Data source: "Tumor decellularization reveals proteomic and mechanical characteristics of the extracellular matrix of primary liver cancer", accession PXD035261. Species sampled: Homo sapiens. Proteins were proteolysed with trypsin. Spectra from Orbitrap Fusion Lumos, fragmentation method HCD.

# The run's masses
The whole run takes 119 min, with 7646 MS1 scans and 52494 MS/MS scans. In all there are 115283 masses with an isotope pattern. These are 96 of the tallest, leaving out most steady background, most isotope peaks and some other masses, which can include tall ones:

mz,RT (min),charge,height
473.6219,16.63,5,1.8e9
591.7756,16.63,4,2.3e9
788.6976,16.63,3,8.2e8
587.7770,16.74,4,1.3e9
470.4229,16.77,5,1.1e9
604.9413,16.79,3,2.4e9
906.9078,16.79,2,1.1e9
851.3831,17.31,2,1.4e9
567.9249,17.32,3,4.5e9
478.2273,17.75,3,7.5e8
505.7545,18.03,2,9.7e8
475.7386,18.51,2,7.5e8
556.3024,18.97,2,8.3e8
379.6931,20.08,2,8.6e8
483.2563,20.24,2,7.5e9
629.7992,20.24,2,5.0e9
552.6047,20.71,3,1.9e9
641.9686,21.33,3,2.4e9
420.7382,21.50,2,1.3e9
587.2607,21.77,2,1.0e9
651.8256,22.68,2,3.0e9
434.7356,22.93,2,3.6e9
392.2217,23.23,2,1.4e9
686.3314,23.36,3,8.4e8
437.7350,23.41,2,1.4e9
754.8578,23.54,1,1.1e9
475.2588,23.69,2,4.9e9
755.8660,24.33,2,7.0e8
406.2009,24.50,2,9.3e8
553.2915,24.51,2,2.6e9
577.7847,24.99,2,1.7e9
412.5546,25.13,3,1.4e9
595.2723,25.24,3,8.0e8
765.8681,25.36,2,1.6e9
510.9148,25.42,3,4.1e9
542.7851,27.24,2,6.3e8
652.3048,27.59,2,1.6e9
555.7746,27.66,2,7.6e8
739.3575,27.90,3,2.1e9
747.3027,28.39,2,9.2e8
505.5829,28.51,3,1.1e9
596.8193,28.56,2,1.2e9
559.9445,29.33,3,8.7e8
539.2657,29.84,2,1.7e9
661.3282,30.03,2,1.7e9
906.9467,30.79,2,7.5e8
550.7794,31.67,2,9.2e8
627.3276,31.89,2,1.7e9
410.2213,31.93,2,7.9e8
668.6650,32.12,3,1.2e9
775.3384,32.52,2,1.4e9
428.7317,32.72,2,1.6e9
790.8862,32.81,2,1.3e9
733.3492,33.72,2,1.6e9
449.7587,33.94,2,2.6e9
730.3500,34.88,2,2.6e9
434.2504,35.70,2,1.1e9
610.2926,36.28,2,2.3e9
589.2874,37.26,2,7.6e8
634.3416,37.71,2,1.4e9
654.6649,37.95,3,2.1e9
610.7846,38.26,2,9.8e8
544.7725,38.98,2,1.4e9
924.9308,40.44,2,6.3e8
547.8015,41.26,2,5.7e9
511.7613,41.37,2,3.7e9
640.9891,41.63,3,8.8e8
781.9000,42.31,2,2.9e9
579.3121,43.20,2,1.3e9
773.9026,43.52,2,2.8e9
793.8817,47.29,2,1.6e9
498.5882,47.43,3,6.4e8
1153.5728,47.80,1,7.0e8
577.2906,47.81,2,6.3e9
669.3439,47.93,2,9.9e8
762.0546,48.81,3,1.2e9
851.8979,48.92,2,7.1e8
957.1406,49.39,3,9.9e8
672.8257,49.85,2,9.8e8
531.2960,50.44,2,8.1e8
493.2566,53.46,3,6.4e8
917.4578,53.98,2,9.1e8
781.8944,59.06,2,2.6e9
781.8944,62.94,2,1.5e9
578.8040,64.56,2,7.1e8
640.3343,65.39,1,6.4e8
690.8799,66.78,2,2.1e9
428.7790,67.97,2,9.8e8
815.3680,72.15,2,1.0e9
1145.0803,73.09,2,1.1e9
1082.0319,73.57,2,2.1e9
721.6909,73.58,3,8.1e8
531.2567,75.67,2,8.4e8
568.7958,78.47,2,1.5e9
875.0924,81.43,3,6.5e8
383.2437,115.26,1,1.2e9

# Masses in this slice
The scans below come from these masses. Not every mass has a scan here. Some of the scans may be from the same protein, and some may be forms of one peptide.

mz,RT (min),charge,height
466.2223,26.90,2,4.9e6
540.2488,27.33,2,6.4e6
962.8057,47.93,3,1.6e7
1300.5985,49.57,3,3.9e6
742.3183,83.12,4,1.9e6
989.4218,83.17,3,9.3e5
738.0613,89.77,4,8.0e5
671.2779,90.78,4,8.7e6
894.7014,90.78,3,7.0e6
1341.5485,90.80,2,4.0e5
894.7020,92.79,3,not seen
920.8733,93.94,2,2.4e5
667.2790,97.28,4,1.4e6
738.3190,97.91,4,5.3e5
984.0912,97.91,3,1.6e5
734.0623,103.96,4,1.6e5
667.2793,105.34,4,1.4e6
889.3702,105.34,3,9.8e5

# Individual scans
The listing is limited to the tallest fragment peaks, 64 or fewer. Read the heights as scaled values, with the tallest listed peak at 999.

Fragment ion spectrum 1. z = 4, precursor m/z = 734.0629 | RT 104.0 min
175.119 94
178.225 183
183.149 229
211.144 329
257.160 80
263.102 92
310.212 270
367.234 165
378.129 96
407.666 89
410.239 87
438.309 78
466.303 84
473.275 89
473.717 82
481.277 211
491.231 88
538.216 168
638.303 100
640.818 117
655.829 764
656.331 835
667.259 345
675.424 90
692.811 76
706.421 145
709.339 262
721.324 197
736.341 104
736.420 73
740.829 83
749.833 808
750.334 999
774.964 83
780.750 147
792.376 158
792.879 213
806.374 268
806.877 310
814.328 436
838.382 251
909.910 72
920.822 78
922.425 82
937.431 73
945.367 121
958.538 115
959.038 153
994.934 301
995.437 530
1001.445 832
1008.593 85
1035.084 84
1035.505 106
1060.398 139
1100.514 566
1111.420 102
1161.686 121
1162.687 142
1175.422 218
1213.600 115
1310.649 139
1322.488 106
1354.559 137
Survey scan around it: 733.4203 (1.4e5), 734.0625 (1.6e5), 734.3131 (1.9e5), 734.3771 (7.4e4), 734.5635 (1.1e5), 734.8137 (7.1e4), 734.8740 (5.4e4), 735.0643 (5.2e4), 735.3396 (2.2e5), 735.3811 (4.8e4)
Interpreted peaks: 538.216 y4; 667.259 y5 +E; 814.328 y6 +F; 407.666 y6^2; 945.367 y7 +M; 1060.398 y8 +D; 1175.422 y9 +D; 1322.488 y10 +F; 473.717 b7^2; 692.811 b11^2; 721.324 b12^2 +G; 749.833 b13^2 +G; 806.374 b14^2 +L; 937.431 b16^2 +FD; 994.934 b17^2 +D; 750.334 y6-CH4SO; 1111.420 y9-CH4SO; 740.829 b13-H2O^2; 378.129 int(FDD); 806.877 b14^2+i; 995.437 b17^2+i
Assignment: (-17.03)-QRHHFQEFSFGGGLFDDMFEDM(+15.99)EK
Certainty: very likely, 90%
From: DnaJ homolog subfamily B member 9 (DNAJB9, Q9UBS3)

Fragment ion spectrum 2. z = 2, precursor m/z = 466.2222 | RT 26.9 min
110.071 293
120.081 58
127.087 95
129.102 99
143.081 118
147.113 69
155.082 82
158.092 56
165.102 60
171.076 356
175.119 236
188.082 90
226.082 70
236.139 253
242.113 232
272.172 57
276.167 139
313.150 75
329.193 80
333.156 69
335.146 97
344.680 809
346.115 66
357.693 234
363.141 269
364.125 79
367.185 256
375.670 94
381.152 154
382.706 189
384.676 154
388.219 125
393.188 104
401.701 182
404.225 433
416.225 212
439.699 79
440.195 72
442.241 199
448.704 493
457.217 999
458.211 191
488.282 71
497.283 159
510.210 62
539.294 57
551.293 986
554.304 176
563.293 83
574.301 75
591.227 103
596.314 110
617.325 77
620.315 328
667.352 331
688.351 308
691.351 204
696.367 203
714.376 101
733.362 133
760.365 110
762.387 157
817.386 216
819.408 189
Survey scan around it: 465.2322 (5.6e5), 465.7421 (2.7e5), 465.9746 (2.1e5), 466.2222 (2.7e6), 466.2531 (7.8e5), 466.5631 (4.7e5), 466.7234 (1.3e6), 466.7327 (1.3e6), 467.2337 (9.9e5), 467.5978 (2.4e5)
Interpreted peaks: 175.119 y1 +R; 276.167 y2 +T; 404.225 y3 +Q; 551.293 y4 +F; 688.351 y5 +H; 344.680 y5^2; 401.701 y6^2 +N; 381.152 b3 +ENH; 158.092 y1-NH3; 393.188 y6-NH3^2; 226.082 b2-H2O; 363.141 b3-H2O; 364.125 b3-NH3; 510.210 b4-H2O; 457.217 precursor-H2O^2; 110.071 immonium H; 120.081 immonium F
Assignment: ENHFQTR
Certainty: near certain, 99%
From: DnaJ homolog subfamily B member 9 (DNAJB9, Q9UBS3)

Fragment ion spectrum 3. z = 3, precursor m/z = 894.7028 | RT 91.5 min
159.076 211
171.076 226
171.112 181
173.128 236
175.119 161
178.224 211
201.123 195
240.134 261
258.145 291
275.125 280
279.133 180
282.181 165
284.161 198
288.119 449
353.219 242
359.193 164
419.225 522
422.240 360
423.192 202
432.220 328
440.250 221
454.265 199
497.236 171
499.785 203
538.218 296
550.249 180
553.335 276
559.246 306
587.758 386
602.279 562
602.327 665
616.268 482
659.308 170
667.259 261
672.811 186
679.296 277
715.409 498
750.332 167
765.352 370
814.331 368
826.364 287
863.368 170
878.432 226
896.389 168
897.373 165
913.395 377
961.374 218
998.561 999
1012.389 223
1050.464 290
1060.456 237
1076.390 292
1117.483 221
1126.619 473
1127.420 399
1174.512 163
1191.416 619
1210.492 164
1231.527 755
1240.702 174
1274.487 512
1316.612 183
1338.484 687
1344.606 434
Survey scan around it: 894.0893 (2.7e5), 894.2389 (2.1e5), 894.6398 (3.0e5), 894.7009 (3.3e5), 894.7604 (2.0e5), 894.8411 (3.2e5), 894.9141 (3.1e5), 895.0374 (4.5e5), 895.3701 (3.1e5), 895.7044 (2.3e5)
Against scan 1, the neutral mass is about 251.14 Da lighter. The peaks in common include that scan's y4, y5 and y6.
Interpreted peaks: 423.192 y3 +M(+15.99)EK; 538.218 y4 +D; 667.259 y5 +E; 814.331 y6 +F; 961.374 y7 +M(+15.99); 1076.390 y8 +D; 1191.416 y9 +D; 1338.484 y10 +F; 275.125 b2 +HH; 550.249 b4 +FQ; 679.296 b5 +E; 826.364 b6 +F; 913.395 b7 +S; 1060.456 b8 +F; 1117.483 b9 +G; 559.246 b9^2; 1174.512 b10 +G; 587.758 b10^2; 1231.527 b11 +G; 616.268 b11^2; 1344.606 b12 +L; 672.811 b12^2; 258.145 y2-H2O; 359.193 y3-CH4SO; 750.332 y6-CH4SO; 1012.389 y8-CH4SO; 1127.420 y9-CH4SO; 1274.487 y10-CH4SO; 1316.612 a12
Assignment: HHFQEFSFGGGLFDDM(+15.99)FEDM(+15.99)EK
Certainty: near certain, 99%
From: DnaJ homolog subfamily B member 9 (DNAJB9, Q9UBS3)

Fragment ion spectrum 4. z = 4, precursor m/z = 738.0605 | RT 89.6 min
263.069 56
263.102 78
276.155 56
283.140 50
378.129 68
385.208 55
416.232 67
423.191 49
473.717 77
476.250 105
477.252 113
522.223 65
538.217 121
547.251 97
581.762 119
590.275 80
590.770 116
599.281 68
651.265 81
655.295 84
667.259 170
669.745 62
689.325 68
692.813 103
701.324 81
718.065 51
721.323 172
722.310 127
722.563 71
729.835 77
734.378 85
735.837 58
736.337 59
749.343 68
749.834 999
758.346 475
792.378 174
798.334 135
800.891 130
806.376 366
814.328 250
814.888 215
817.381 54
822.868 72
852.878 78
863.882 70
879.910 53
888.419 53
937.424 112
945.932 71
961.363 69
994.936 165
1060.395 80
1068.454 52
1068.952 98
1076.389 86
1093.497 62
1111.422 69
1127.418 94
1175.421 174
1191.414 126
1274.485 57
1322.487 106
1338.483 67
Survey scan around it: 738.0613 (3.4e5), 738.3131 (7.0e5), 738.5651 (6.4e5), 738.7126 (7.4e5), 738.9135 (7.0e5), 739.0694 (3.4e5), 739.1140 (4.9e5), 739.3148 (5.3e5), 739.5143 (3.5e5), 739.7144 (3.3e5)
Against scan 1, the neutral mass is about 15.99 Da heavier. The peaks in common include that scan's b12^2, b13^2, b14^2, b16^2, b17^2, y4, y5 and y6. Moved by the same mass: that scan's y7 to 961.363, y8 to 1076.389, y9 to 1191.414, y10 to 1338.483.
Interpreted peaks: 276.155 y2 +EK; 423.191 y3 +M(+15.99); 538.217 y4 +D; 667.259 y5 +E; 814.328 y6 +F; 961.363 y7 +M(+15.99); 1076.389 y8 +D; 1191.414 y9 +D; 1338.483 y10 +F; 669.745 y10^2; 689.325 b5; 817.381 b6 +Q; 473.717 b7^2 +E; 1093.497 b8 +F; 547.251 b8^2; 590.770 b9^2 +S; 692.813 b11^2 +FG; 721.323 b12^2 +G; 749.834 b13^2 +G; 806.376 b14^2 +L; 879.910 b15^2 +F; 937.424 b16^2 +D; 994.936 b17^2 +D; 1068.454 b18^2 +M(+15.99); 1127.418 y9-CH4SO; 1274.485 y10-CH4SO; 581.762 b9-H2O^2; 655.295 b10-H2O^2; 263.069 int(DM(+15.99)); 263.102 int(FD); 378.129 int(FDD); 1068.952 b18^2+i
Assignment: (-17.03)-QRHHFQEFSFGGGLFDDM(+15.99)FEDM(+15.99)EK
Certainty: near certain, 99%
From: DnaJ homolog subfamily B member 9 (DNAJB9, Q9UBS3)

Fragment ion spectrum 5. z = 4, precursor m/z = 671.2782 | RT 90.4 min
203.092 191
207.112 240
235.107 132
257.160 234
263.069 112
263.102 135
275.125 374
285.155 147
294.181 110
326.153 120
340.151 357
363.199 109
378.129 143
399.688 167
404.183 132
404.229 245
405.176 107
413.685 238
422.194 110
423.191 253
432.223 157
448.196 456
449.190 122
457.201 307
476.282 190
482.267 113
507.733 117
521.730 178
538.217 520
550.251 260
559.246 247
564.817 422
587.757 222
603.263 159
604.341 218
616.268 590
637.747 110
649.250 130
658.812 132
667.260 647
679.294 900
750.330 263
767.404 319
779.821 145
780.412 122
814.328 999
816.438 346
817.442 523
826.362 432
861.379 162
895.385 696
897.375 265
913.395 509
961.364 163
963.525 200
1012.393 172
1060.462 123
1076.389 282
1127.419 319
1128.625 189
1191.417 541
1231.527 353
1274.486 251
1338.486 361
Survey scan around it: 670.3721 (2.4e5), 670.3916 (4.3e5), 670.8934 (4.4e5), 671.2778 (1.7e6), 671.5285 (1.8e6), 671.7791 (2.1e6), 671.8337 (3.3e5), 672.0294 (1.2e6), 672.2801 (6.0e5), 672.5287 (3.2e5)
Same neutral mass as scan 3, in a different charge state. Shared peaks include that scan's y3, y4, y5, y6, y7, y8, y9 and y10.
Interpreted peaks: 423.191 y3 +M(+15.99)EK; 538.217 y4 +D; 667.260 y5 +E; 814.328 y6 +F; 961.364 y7 +M(+15.99); 1076.389 y8 +D; 1191.417 y9 +D; 1338.486 y10 +F; 275.125 b2 +HH; 422.194 b3 +F; 550.251 b4 +Q; 679.294 b5 +E; 340.151 b5^2; 826.362 b6 +F; 413.685 b6^2; 913.395 b7 +S; 457.201 b7^2; 1060.462 b8 +F; 559.246 b9^2 +G; 587.757 b10^2 +G; 1231.527 b11 +G; 616.268 b11^2; 405.176 y3-H2O; 203.092 y3-H2O^2; 603.263 y5-CH4SO; 649.250 y5-H2O; 750.330 y6-CH4SO; 1012.393 y8-CH4SO; 1127.419 y9-CH4SO; 1274.486 y10-CH4SO; 404.183 b3-H2O; 895.385 b7-H2O; 448.196 b7-H2O^2; 521.730 b8-H2O^2; 207.112 int(FS-CO); 235.107 int(FS); 263.069 int(DM(+15.99)); 263.102 int(FD); 285.155 int(GGGL); 378.129 int(FDD)
Assignment: HHFQEFSFGGGLFDDM(+15.99)FEDM(+15.99)EK
Certainty: near certain, 99%
From: DnaJ homolog subfamily B member 9 (DNAJB9, Q9UBS3)

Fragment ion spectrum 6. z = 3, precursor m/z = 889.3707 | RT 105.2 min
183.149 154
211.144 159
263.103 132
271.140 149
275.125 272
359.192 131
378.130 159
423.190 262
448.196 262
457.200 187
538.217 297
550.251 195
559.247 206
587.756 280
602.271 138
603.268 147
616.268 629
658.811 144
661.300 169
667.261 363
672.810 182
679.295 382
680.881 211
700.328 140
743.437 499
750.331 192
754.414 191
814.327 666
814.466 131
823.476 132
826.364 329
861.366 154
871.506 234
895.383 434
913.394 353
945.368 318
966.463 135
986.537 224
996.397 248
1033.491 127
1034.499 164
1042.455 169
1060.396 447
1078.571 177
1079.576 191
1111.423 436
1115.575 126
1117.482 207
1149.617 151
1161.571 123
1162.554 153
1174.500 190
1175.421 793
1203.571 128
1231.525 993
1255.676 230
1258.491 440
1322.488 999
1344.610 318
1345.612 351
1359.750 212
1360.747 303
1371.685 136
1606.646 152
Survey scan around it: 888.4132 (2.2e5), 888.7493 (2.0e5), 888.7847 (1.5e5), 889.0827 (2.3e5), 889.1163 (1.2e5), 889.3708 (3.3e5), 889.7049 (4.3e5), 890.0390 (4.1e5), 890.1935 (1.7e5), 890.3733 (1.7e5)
Relative to scan 5, this peptide measures about 15.99 Da lighter. The peaks in common include scan 5's b9^2, b10^2, b11, b11^2, y3, y4, y5 and y6. Moved by the same mass: that scan's y7 to 945.368, y8 to 1060.396, y9 to 1175.421, y10 to 1322.488.
Interpreted peaks: 423.190 y3 +M(+15.99)EK; 538.217 y4 +D; 667.261 y5 +E; 814.327 y6 +F; 945.368 y7 +M; 1060.396 y8 +D; 1175.421 y9 +D; 1322.488 y10 +F; 1606.646 y14; 275.125 b2 +HH; 550.251 b4 +FQ; 679.295 b5 +E; 826.364 b6 +F; 913.394 b7 +S; 457.200 b7^2; 1117.482 b9 +FG; 559.247 b9^2; 1174.500 b10 +G; 587.756 b10^2; 1231.525 b11 +G; 616.268 b11^2; 1344.610 b12 +L; 672.810 b12^2; 861.366 b15^2 +FDD; 359.192 y3-CH4SO; 750.331 y6-CH4SO; 996.397 y8-CH4SO; 1111.423 y9-CH4SO; 1258.491 y10-CH4SO; 895.383 b7-H2O; 448.196 b7-H2O^2; 1042.455 b8-H2O; 263.103 int(FD); 378.130 int(FDD); 1345.612 b12+i
Assignment: HHFQEFSFGGGLFDDMFEDM(+15.99)EK
Certainty: near certain, 99%
From: DnaJ homolog subfamily B member 9 (DNAJB9, Q9UBS3)

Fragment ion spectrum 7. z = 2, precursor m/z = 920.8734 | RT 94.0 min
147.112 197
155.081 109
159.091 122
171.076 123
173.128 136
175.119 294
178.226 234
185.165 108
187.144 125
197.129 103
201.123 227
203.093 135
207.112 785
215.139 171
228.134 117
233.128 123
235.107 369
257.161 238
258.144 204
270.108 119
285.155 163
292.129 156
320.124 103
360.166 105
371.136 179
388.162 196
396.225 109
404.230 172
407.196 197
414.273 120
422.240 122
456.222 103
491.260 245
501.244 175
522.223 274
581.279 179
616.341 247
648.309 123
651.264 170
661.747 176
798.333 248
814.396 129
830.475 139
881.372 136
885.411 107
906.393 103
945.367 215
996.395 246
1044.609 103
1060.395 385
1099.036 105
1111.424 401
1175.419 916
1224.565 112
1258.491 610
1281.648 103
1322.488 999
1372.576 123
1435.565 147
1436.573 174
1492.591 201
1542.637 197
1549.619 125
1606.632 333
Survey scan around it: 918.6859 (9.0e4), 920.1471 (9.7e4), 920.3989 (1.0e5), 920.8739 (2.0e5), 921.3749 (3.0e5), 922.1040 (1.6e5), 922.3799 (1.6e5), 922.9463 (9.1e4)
Relative to scan 6, the neutral mass is about 825.36 Da lighter. The peaks in common include that scan's y7, y8, y9, y10 and y14. Shifted by that mass: that scan's b9 to 292.129 (b3 here).
Interpreted peaks: 147.112 y1 +K; 407.196 y3 +ME; 522.223 y4 +D; 651.264 y5 +E; 798.333 y6 +F; 945.367 y7 +M(+15.99); 1060.395 y8 +D; 1175.419 y9 +D; 1322.488 y10 +F; 661.747 y10^2; 1435.565 y11 +L; 1492.591 y12 +G; 1549.619 y13 +G; 1606.632 y14 +G; 235.107 b2 +SF; 292.129 b3 +G; 258.144 y2-H2O; 881.372 y7-CH4SO; 996.395 y8-CH4SO; 1111.424 y9-CH4SO; 1258.491 y10-CH4SO; 1542.637 y14-CH4SO; 388.162 b5-H2O; 501.244 b6-H2O; 648.309 b7-H2O; 207.112 a2; 228.134 int(GGL); 285.155 int(GGGL); 1436.573 y11+i
Assignment: SFGGGLFDDM(+15.99)FEDMEK
Certainty: near certain, 99%
From: DnaJ homolog subfamily B member 9 (DNAJB9, Q9UBS3)

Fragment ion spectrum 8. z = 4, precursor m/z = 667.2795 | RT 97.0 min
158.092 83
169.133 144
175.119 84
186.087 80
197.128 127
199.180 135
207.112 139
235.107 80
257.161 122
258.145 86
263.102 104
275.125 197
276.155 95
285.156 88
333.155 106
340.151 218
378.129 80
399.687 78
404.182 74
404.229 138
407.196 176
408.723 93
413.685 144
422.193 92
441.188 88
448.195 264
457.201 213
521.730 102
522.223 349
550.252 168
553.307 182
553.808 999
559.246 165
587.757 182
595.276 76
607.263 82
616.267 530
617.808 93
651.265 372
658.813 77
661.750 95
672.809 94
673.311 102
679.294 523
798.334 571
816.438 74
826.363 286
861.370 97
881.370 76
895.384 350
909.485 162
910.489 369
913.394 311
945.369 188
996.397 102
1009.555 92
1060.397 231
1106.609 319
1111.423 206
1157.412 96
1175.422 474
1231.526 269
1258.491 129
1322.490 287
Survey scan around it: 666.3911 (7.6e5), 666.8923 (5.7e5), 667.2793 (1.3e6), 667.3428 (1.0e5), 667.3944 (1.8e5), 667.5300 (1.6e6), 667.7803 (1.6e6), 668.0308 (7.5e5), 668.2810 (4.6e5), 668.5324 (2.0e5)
The same neutral mass as scan 6, in a different charge state, but 8 min earlier. A modification may sit on another residue here, which would move the fragments between the two sites. Recurring here: scan 6's b11, b11^2, b12^2, b15^2, y7, y8, y9 and y10.
Interpreted peaks: 276.155 y2 +EK; 407.196 y3 +M; 522.223 y4 +D; 651.265 y5 +E; 798.334 y6 +F; 945.369 y7 +M(+15.99); 1060.397 y8 +D; 1175.422 y9 +D; 1322.490 y10 +F; 661.750 y10^2; 275.125 b2 +HH; 422.193 b3 +F; 550.252 b4 +Q; 679.294 b5 +E; 340.151 b5^2; 826.363 b6 +F; 413.685 b6^2; 913.394 b7 +S; 457.201 b7^2; 559.246 b9^2 +FG; 587.757 b10^2 +G; 1231.526 b11 +G; 616.267 b11^2; 672.809 b12^2 +L; 861.370 b15^2 +FDD; 258.145 y2-H2O; 881.370 y7-CH4SO; 996.397 y8-CH4SO; 1111.423 y9-CH4SO; 1157.412 y9-H2O; 1258.491 y10-CH4SO; 404.182 b3-H2O; 895.384 b7-H2O; 448.195 b7-H2O^2; 521.730 b8-H2O^2; 607.263 b11-H2O^2; 207.112 int(FS-CO); 235.107 int(FS); 263.102 int(FD); 285.156 int(GGGL); 378.129 int(FDD); 673.311 b12^2+i
Assignment: HHFQEFSFGGGLFDDM(+15.99)FEDMEK
Certainty: near certain, 99%
From: DnaJ homolog subfamily B member 9 (DNAJB9, Q9UBS3)

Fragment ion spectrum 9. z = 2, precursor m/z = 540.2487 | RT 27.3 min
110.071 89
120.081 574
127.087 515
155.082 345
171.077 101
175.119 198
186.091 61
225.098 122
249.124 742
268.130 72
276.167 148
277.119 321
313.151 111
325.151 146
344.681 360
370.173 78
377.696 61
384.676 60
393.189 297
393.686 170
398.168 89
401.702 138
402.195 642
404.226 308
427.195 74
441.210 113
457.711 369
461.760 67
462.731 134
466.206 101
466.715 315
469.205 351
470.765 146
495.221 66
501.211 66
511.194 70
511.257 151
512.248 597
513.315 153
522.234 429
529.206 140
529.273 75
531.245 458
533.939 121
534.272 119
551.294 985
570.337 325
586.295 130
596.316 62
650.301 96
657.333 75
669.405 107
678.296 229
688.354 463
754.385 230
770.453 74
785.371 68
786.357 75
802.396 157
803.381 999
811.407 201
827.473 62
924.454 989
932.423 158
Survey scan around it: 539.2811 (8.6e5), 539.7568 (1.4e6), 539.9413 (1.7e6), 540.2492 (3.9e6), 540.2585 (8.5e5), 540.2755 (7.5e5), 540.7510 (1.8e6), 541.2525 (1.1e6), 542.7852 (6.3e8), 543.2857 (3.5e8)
Compared with scan 2, the neutral mass is about 148.05 Da heavier. Shared peaks include scan 2's y1, y2, y3, y4, y5 and y5^2. Moved by the same mass: that scan's b3 to 529.206 (b4 here).
Interpreted peaks: 175.119 y1 +R; 276.167 y2 +T; 404.226 y3 +Q; 551.294 y4 +F; 688.354 y5 +H; 344.681 y5^2; 803.381 y6 +N(+0.98); 402.195 y6^2; 932.423 y7 +E; 466.715 y7^2; 277.119 b2 +FE; 529.206 b4 +N(+0.98)H; 534.272 y4-NH3; 785.371 y6-H2O; 786.357 y6-NH3; 393.189 y6-H2O^2; 457.711 y7-H2O^2; 511.194 b4-H2O; 249.124 a2; 501.211 a4; 531.245 precursor-H2O^2; 110.071 immonium H; 120.081 immonium F
Assignment: FEN(+0.98)HFQTR
Certainty: near certain, 99%
From: DnaJ homolog subfamily B member 9 (DNAJB9, Q9UBS3)

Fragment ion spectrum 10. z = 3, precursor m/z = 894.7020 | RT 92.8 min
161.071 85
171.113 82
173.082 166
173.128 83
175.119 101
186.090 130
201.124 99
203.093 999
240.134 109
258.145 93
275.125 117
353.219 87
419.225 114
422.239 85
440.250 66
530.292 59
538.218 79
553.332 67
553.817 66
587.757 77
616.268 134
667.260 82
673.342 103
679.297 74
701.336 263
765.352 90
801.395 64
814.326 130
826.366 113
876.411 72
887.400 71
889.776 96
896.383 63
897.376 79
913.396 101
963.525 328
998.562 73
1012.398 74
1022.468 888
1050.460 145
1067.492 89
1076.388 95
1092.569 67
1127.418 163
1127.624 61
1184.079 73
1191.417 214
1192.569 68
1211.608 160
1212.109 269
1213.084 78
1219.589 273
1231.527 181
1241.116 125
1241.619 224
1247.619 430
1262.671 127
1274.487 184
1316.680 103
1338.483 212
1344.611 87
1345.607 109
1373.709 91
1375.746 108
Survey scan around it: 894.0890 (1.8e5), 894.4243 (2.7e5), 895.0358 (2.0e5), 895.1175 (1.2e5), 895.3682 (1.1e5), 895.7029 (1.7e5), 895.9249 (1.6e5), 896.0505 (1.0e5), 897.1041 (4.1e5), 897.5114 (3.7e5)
Same neutral mass as scan 5, in a different charge state, but 2 min later. Shared peaks include scan 5's b11, b11^2, y4, y5, y6, y8, y9 and y10.
Interpreted peaks: 538.218 y4; 667.260 y5 +E; 814.326 y6 +F; 1076.388 y8 +DM(+15.99); 1191.417 y9 +D; 1338.483 y10 +F; 275.125 b2 +HH; 679.297 b5 +FQE; 826.366 b6 +F; 913.396 b7 +S; 587.757 b10^2 +FGG; 1231.527 b11 +G; 616.268 b11^2; 1344.611 b12 +L; 258.145 y2-H2O; 203.093 y3-H2O^2; 1012.398 y8-CH4SO; 1127.418 y9-CH4SO; 1274.487 y10-CH4SO; 1345.607 b12+i
Assignment: HHFQEFSFGGGLFDDM(+15.99)FEDM(+15.99)EK
Certainty: near certain, 99%
From: DnaJ homolog subfamily B member 9 (DNAJB9, Q9UBS3)

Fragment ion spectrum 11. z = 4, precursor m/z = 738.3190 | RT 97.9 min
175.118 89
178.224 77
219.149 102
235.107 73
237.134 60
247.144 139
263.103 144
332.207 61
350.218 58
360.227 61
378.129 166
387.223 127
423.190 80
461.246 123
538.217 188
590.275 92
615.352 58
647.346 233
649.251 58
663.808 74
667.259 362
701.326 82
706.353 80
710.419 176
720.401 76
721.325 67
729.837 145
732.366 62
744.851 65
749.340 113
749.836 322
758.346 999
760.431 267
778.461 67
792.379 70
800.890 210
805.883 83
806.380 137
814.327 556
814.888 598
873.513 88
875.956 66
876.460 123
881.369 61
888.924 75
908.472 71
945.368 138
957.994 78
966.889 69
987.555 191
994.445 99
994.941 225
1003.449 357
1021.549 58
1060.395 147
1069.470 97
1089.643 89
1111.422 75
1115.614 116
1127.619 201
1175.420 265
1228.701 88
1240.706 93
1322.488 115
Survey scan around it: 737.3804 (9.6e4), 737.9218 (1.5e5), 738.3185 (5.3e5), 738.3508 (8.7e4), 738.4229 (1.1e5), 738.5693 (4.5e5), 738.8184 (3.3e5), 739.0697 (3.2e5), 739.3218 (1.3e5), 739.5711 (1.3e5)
Against scan 4, this peptide measures about 1.03 Da heavier. Recurring here: that scan's y3, y4, y5 and y6.
Interpreted peaks: 423.190 y3 +M(+15.99)EK; 538.217 y4 +D; 667.259 y5 +E; 814.327 y6 +F; 945.368 y7 +M; 1060.395 y8 +D; 1175.420 y9 +D; 1322.488 y10 +F; 706.353 b5; 701.326 b11^2; 729.837 b12^2 +G; 758.346 b13^2 +G; 814.888 b14^2 +L; 1003.449 b17^2 +FDD; 649.251 y5-H2O; 881.369 y7-CH4SO; 1111.422 y9-CH4SO; 590.275 b9-H2O^2; 663.808 b10-H2O^2; 721.325 b12-NH3^2; 749.340 b13-H2O^2; 749.836 b13-NH3^2; 805.883 b14-H2O^2; 806.380 b14-NH3^2; 994.445 b17-H2O^2; 994.941 b17-NH3^2; 235.107 int(FS); 263.103 int(FD); 378.129 int(FDD)
Assignment: QRHHFQEFSFGGGLFDDMFEDM(+15.99)EK
Certainty: near certain, 99%
From: DnaJ homolog subfamily B member 9 (DNAJB9, Q9UBS3)

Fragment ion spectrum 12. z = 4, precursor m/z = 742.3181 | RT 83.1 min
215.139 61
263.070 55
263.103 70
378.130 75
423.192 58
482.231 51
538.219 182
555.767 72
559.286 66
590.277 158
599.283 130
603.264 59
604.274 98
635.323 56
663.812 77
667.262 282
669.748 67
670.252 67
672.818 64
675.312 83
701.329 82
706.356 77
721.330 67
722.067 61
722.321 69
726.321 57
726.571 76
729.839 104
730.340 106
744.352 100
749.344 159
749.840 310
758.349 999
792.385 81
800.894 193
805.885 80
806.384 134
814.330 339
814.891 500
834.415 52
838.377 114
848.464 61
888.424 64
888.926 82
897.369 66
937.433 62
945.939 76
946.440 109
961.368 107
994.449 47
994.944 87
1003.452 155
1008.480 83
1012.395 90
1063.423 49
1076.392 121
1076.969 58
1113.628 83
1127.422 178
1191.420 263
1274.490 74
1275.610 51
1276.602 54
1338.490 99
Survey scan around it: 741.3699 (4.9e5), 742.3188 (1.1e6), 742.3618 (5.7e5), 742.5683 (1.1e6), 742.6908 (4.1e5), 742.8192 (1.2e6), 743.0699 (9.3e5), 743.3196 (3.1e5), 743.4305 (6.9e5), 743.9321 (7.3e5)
Against scan 11, the neutral mass is about 16.00 Da heavier. The peaks in common include that scan's b12^2, b13^2, b14^2, b17^2, y3, y4, y5 and y6. Shifted by that mass: that scan's y7 to 961.368, y8 to 1076.392, y9 to 1191.420, y10 to 1338.490.
Interpreted peaks: 423.192 y3 +M(+15.99)EK; 538.219 y4 +D; 667.262 y5 +E; 814.330 y6 +F; 961.368 y7 +M(+15.99); 1076.392 y8 +D; 1191.420 y9 +D; 1338.490 y10 +F; 669.748 y10^2; 559.286 b4; 706.356 b5 +F; 834.415 b6 +Q; 482.231 b7^2 +E; 555.767 b8^2 +F; 599.283 b9^2 +S; 672.818 b10^2 +F; 701.329 b11^2 +G; 729.839 b12^2 +G; 758.349 b13^2 +G; 814.891 b14^2 +L; 888.424 b15^2 +F; 945.939 b16^2 +D; 1003.452 b17^2 +D; 1076.969 b18^2 +M(+15.99); 603.264 y5-CH4SO; 897.369 y7-CH4SO; 1012.395 y8-CH4SO; 1127.422 y9-CH4SO; 1274.490 y10-CH4SO; 590.277 b9-H2O^2; 663.812 b10-H2O^2; 721.330 b12-NH3^2; 749.344 b13-H2O^2; 749.840 b13-NH3^2; 805.885 b14-H2O^2; 806.384 b14-NH3^2; 937.433 b16-NH3^2; 994.449 b17-H2O^2; 994.944 b17-NH3^2; 726.321 precursor-CH4SO^4; 263.070 int(DM(+15.99)); 263.103 int(FD); 378.130 int(FDD); 670.252 y10^2+i; 726.571 precursor-CH4SO^4+i; 730.340 b12^2+i; 888.926 b15^2+i; 946.440 b16^2+i
Assignment: QRHHFQEFSFGGGLFDDM(+15.99)FEDM(+15.99)EK
Certainty: near certain, 98%
From: DnaJ homolog subfamily B member 9 (DNAJB9, Q9UBS3)

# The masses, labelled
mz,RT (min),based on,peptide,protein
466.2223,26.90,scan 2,ENHFQTR,DNAJB9
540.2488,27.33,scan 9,FEN(+0.98)HFQTR,DNAJB9
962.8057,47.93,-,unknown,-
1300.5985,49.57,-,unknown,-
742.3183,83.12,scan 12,QRHHFQEFSFGGGLFDDM(+15.99)FEDM(+15.99)EK,DNAJB9
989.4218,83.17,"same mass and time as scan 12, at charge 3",QRHHFQEFSFGGGLFDDM(+15.99)FEDM(+15.99)EK,DNAJB9
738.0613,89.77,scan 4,(-17.03)-QRHHFQEFSFGGGLFDDM(+15.99)FEDM(+15.99)EK,DNAJB9
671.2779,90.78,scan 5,HHFQEFSFGGGLFDDM(+15.99)FEDM(+15.99)EK,DNAJB9
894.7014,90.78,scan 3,HHFQEFSFGGGLFDDM(+15.99)FEDM(+15.99)EK,DNAJB9
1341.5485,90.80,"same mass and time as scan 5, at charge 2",HHFQEFSFGGGLFDDM(+15.99)FEDM(+15.99)EK,DNAJB9
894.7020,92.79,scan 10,HHFQEFSFGGGLFDDM(+15.99)FEDM(+15.99)EK,DNAJB9
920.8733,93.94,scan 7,SFGGGLFDDM(+15.99)FEDMEK,DNAJB9
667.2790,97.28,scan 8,HHFQEFSFGGGLFDDM(+15.99)FEDMEK,DNAJB9
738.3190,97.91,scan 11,QRHHFQEFSFGGGLFDDMFEDM(+15.99)EK,DNAJB9
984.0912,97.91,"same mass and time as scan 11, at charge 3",QRHHFQEFSFGGGLFDDMFEDM(+15.99)EK,DNAJB9
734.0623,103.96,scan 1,(-17.03)-QRHHFQEFSFGGGLFDDMFEDM(+15.99)EK,DNAJB9
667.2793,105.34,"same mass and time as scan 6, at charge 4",HHFQEFSFGGGLFDDMFEDM(+15.99)EK,DNAJB9
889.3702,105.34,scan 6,HHFQEFSFGGGLFDDMFEDM(+15.99)EK,DNAJB9

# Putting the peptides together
- Scans 1, 2, 3, 4, 5, 6, 7, 8, 9, 10, 11 and 12: 5 peptides of DnaJ homolog subfamily B member 9 (DNAJB9, Q9UBS3). These scans cover residues 137-144 and 152-175 of its 223 residues.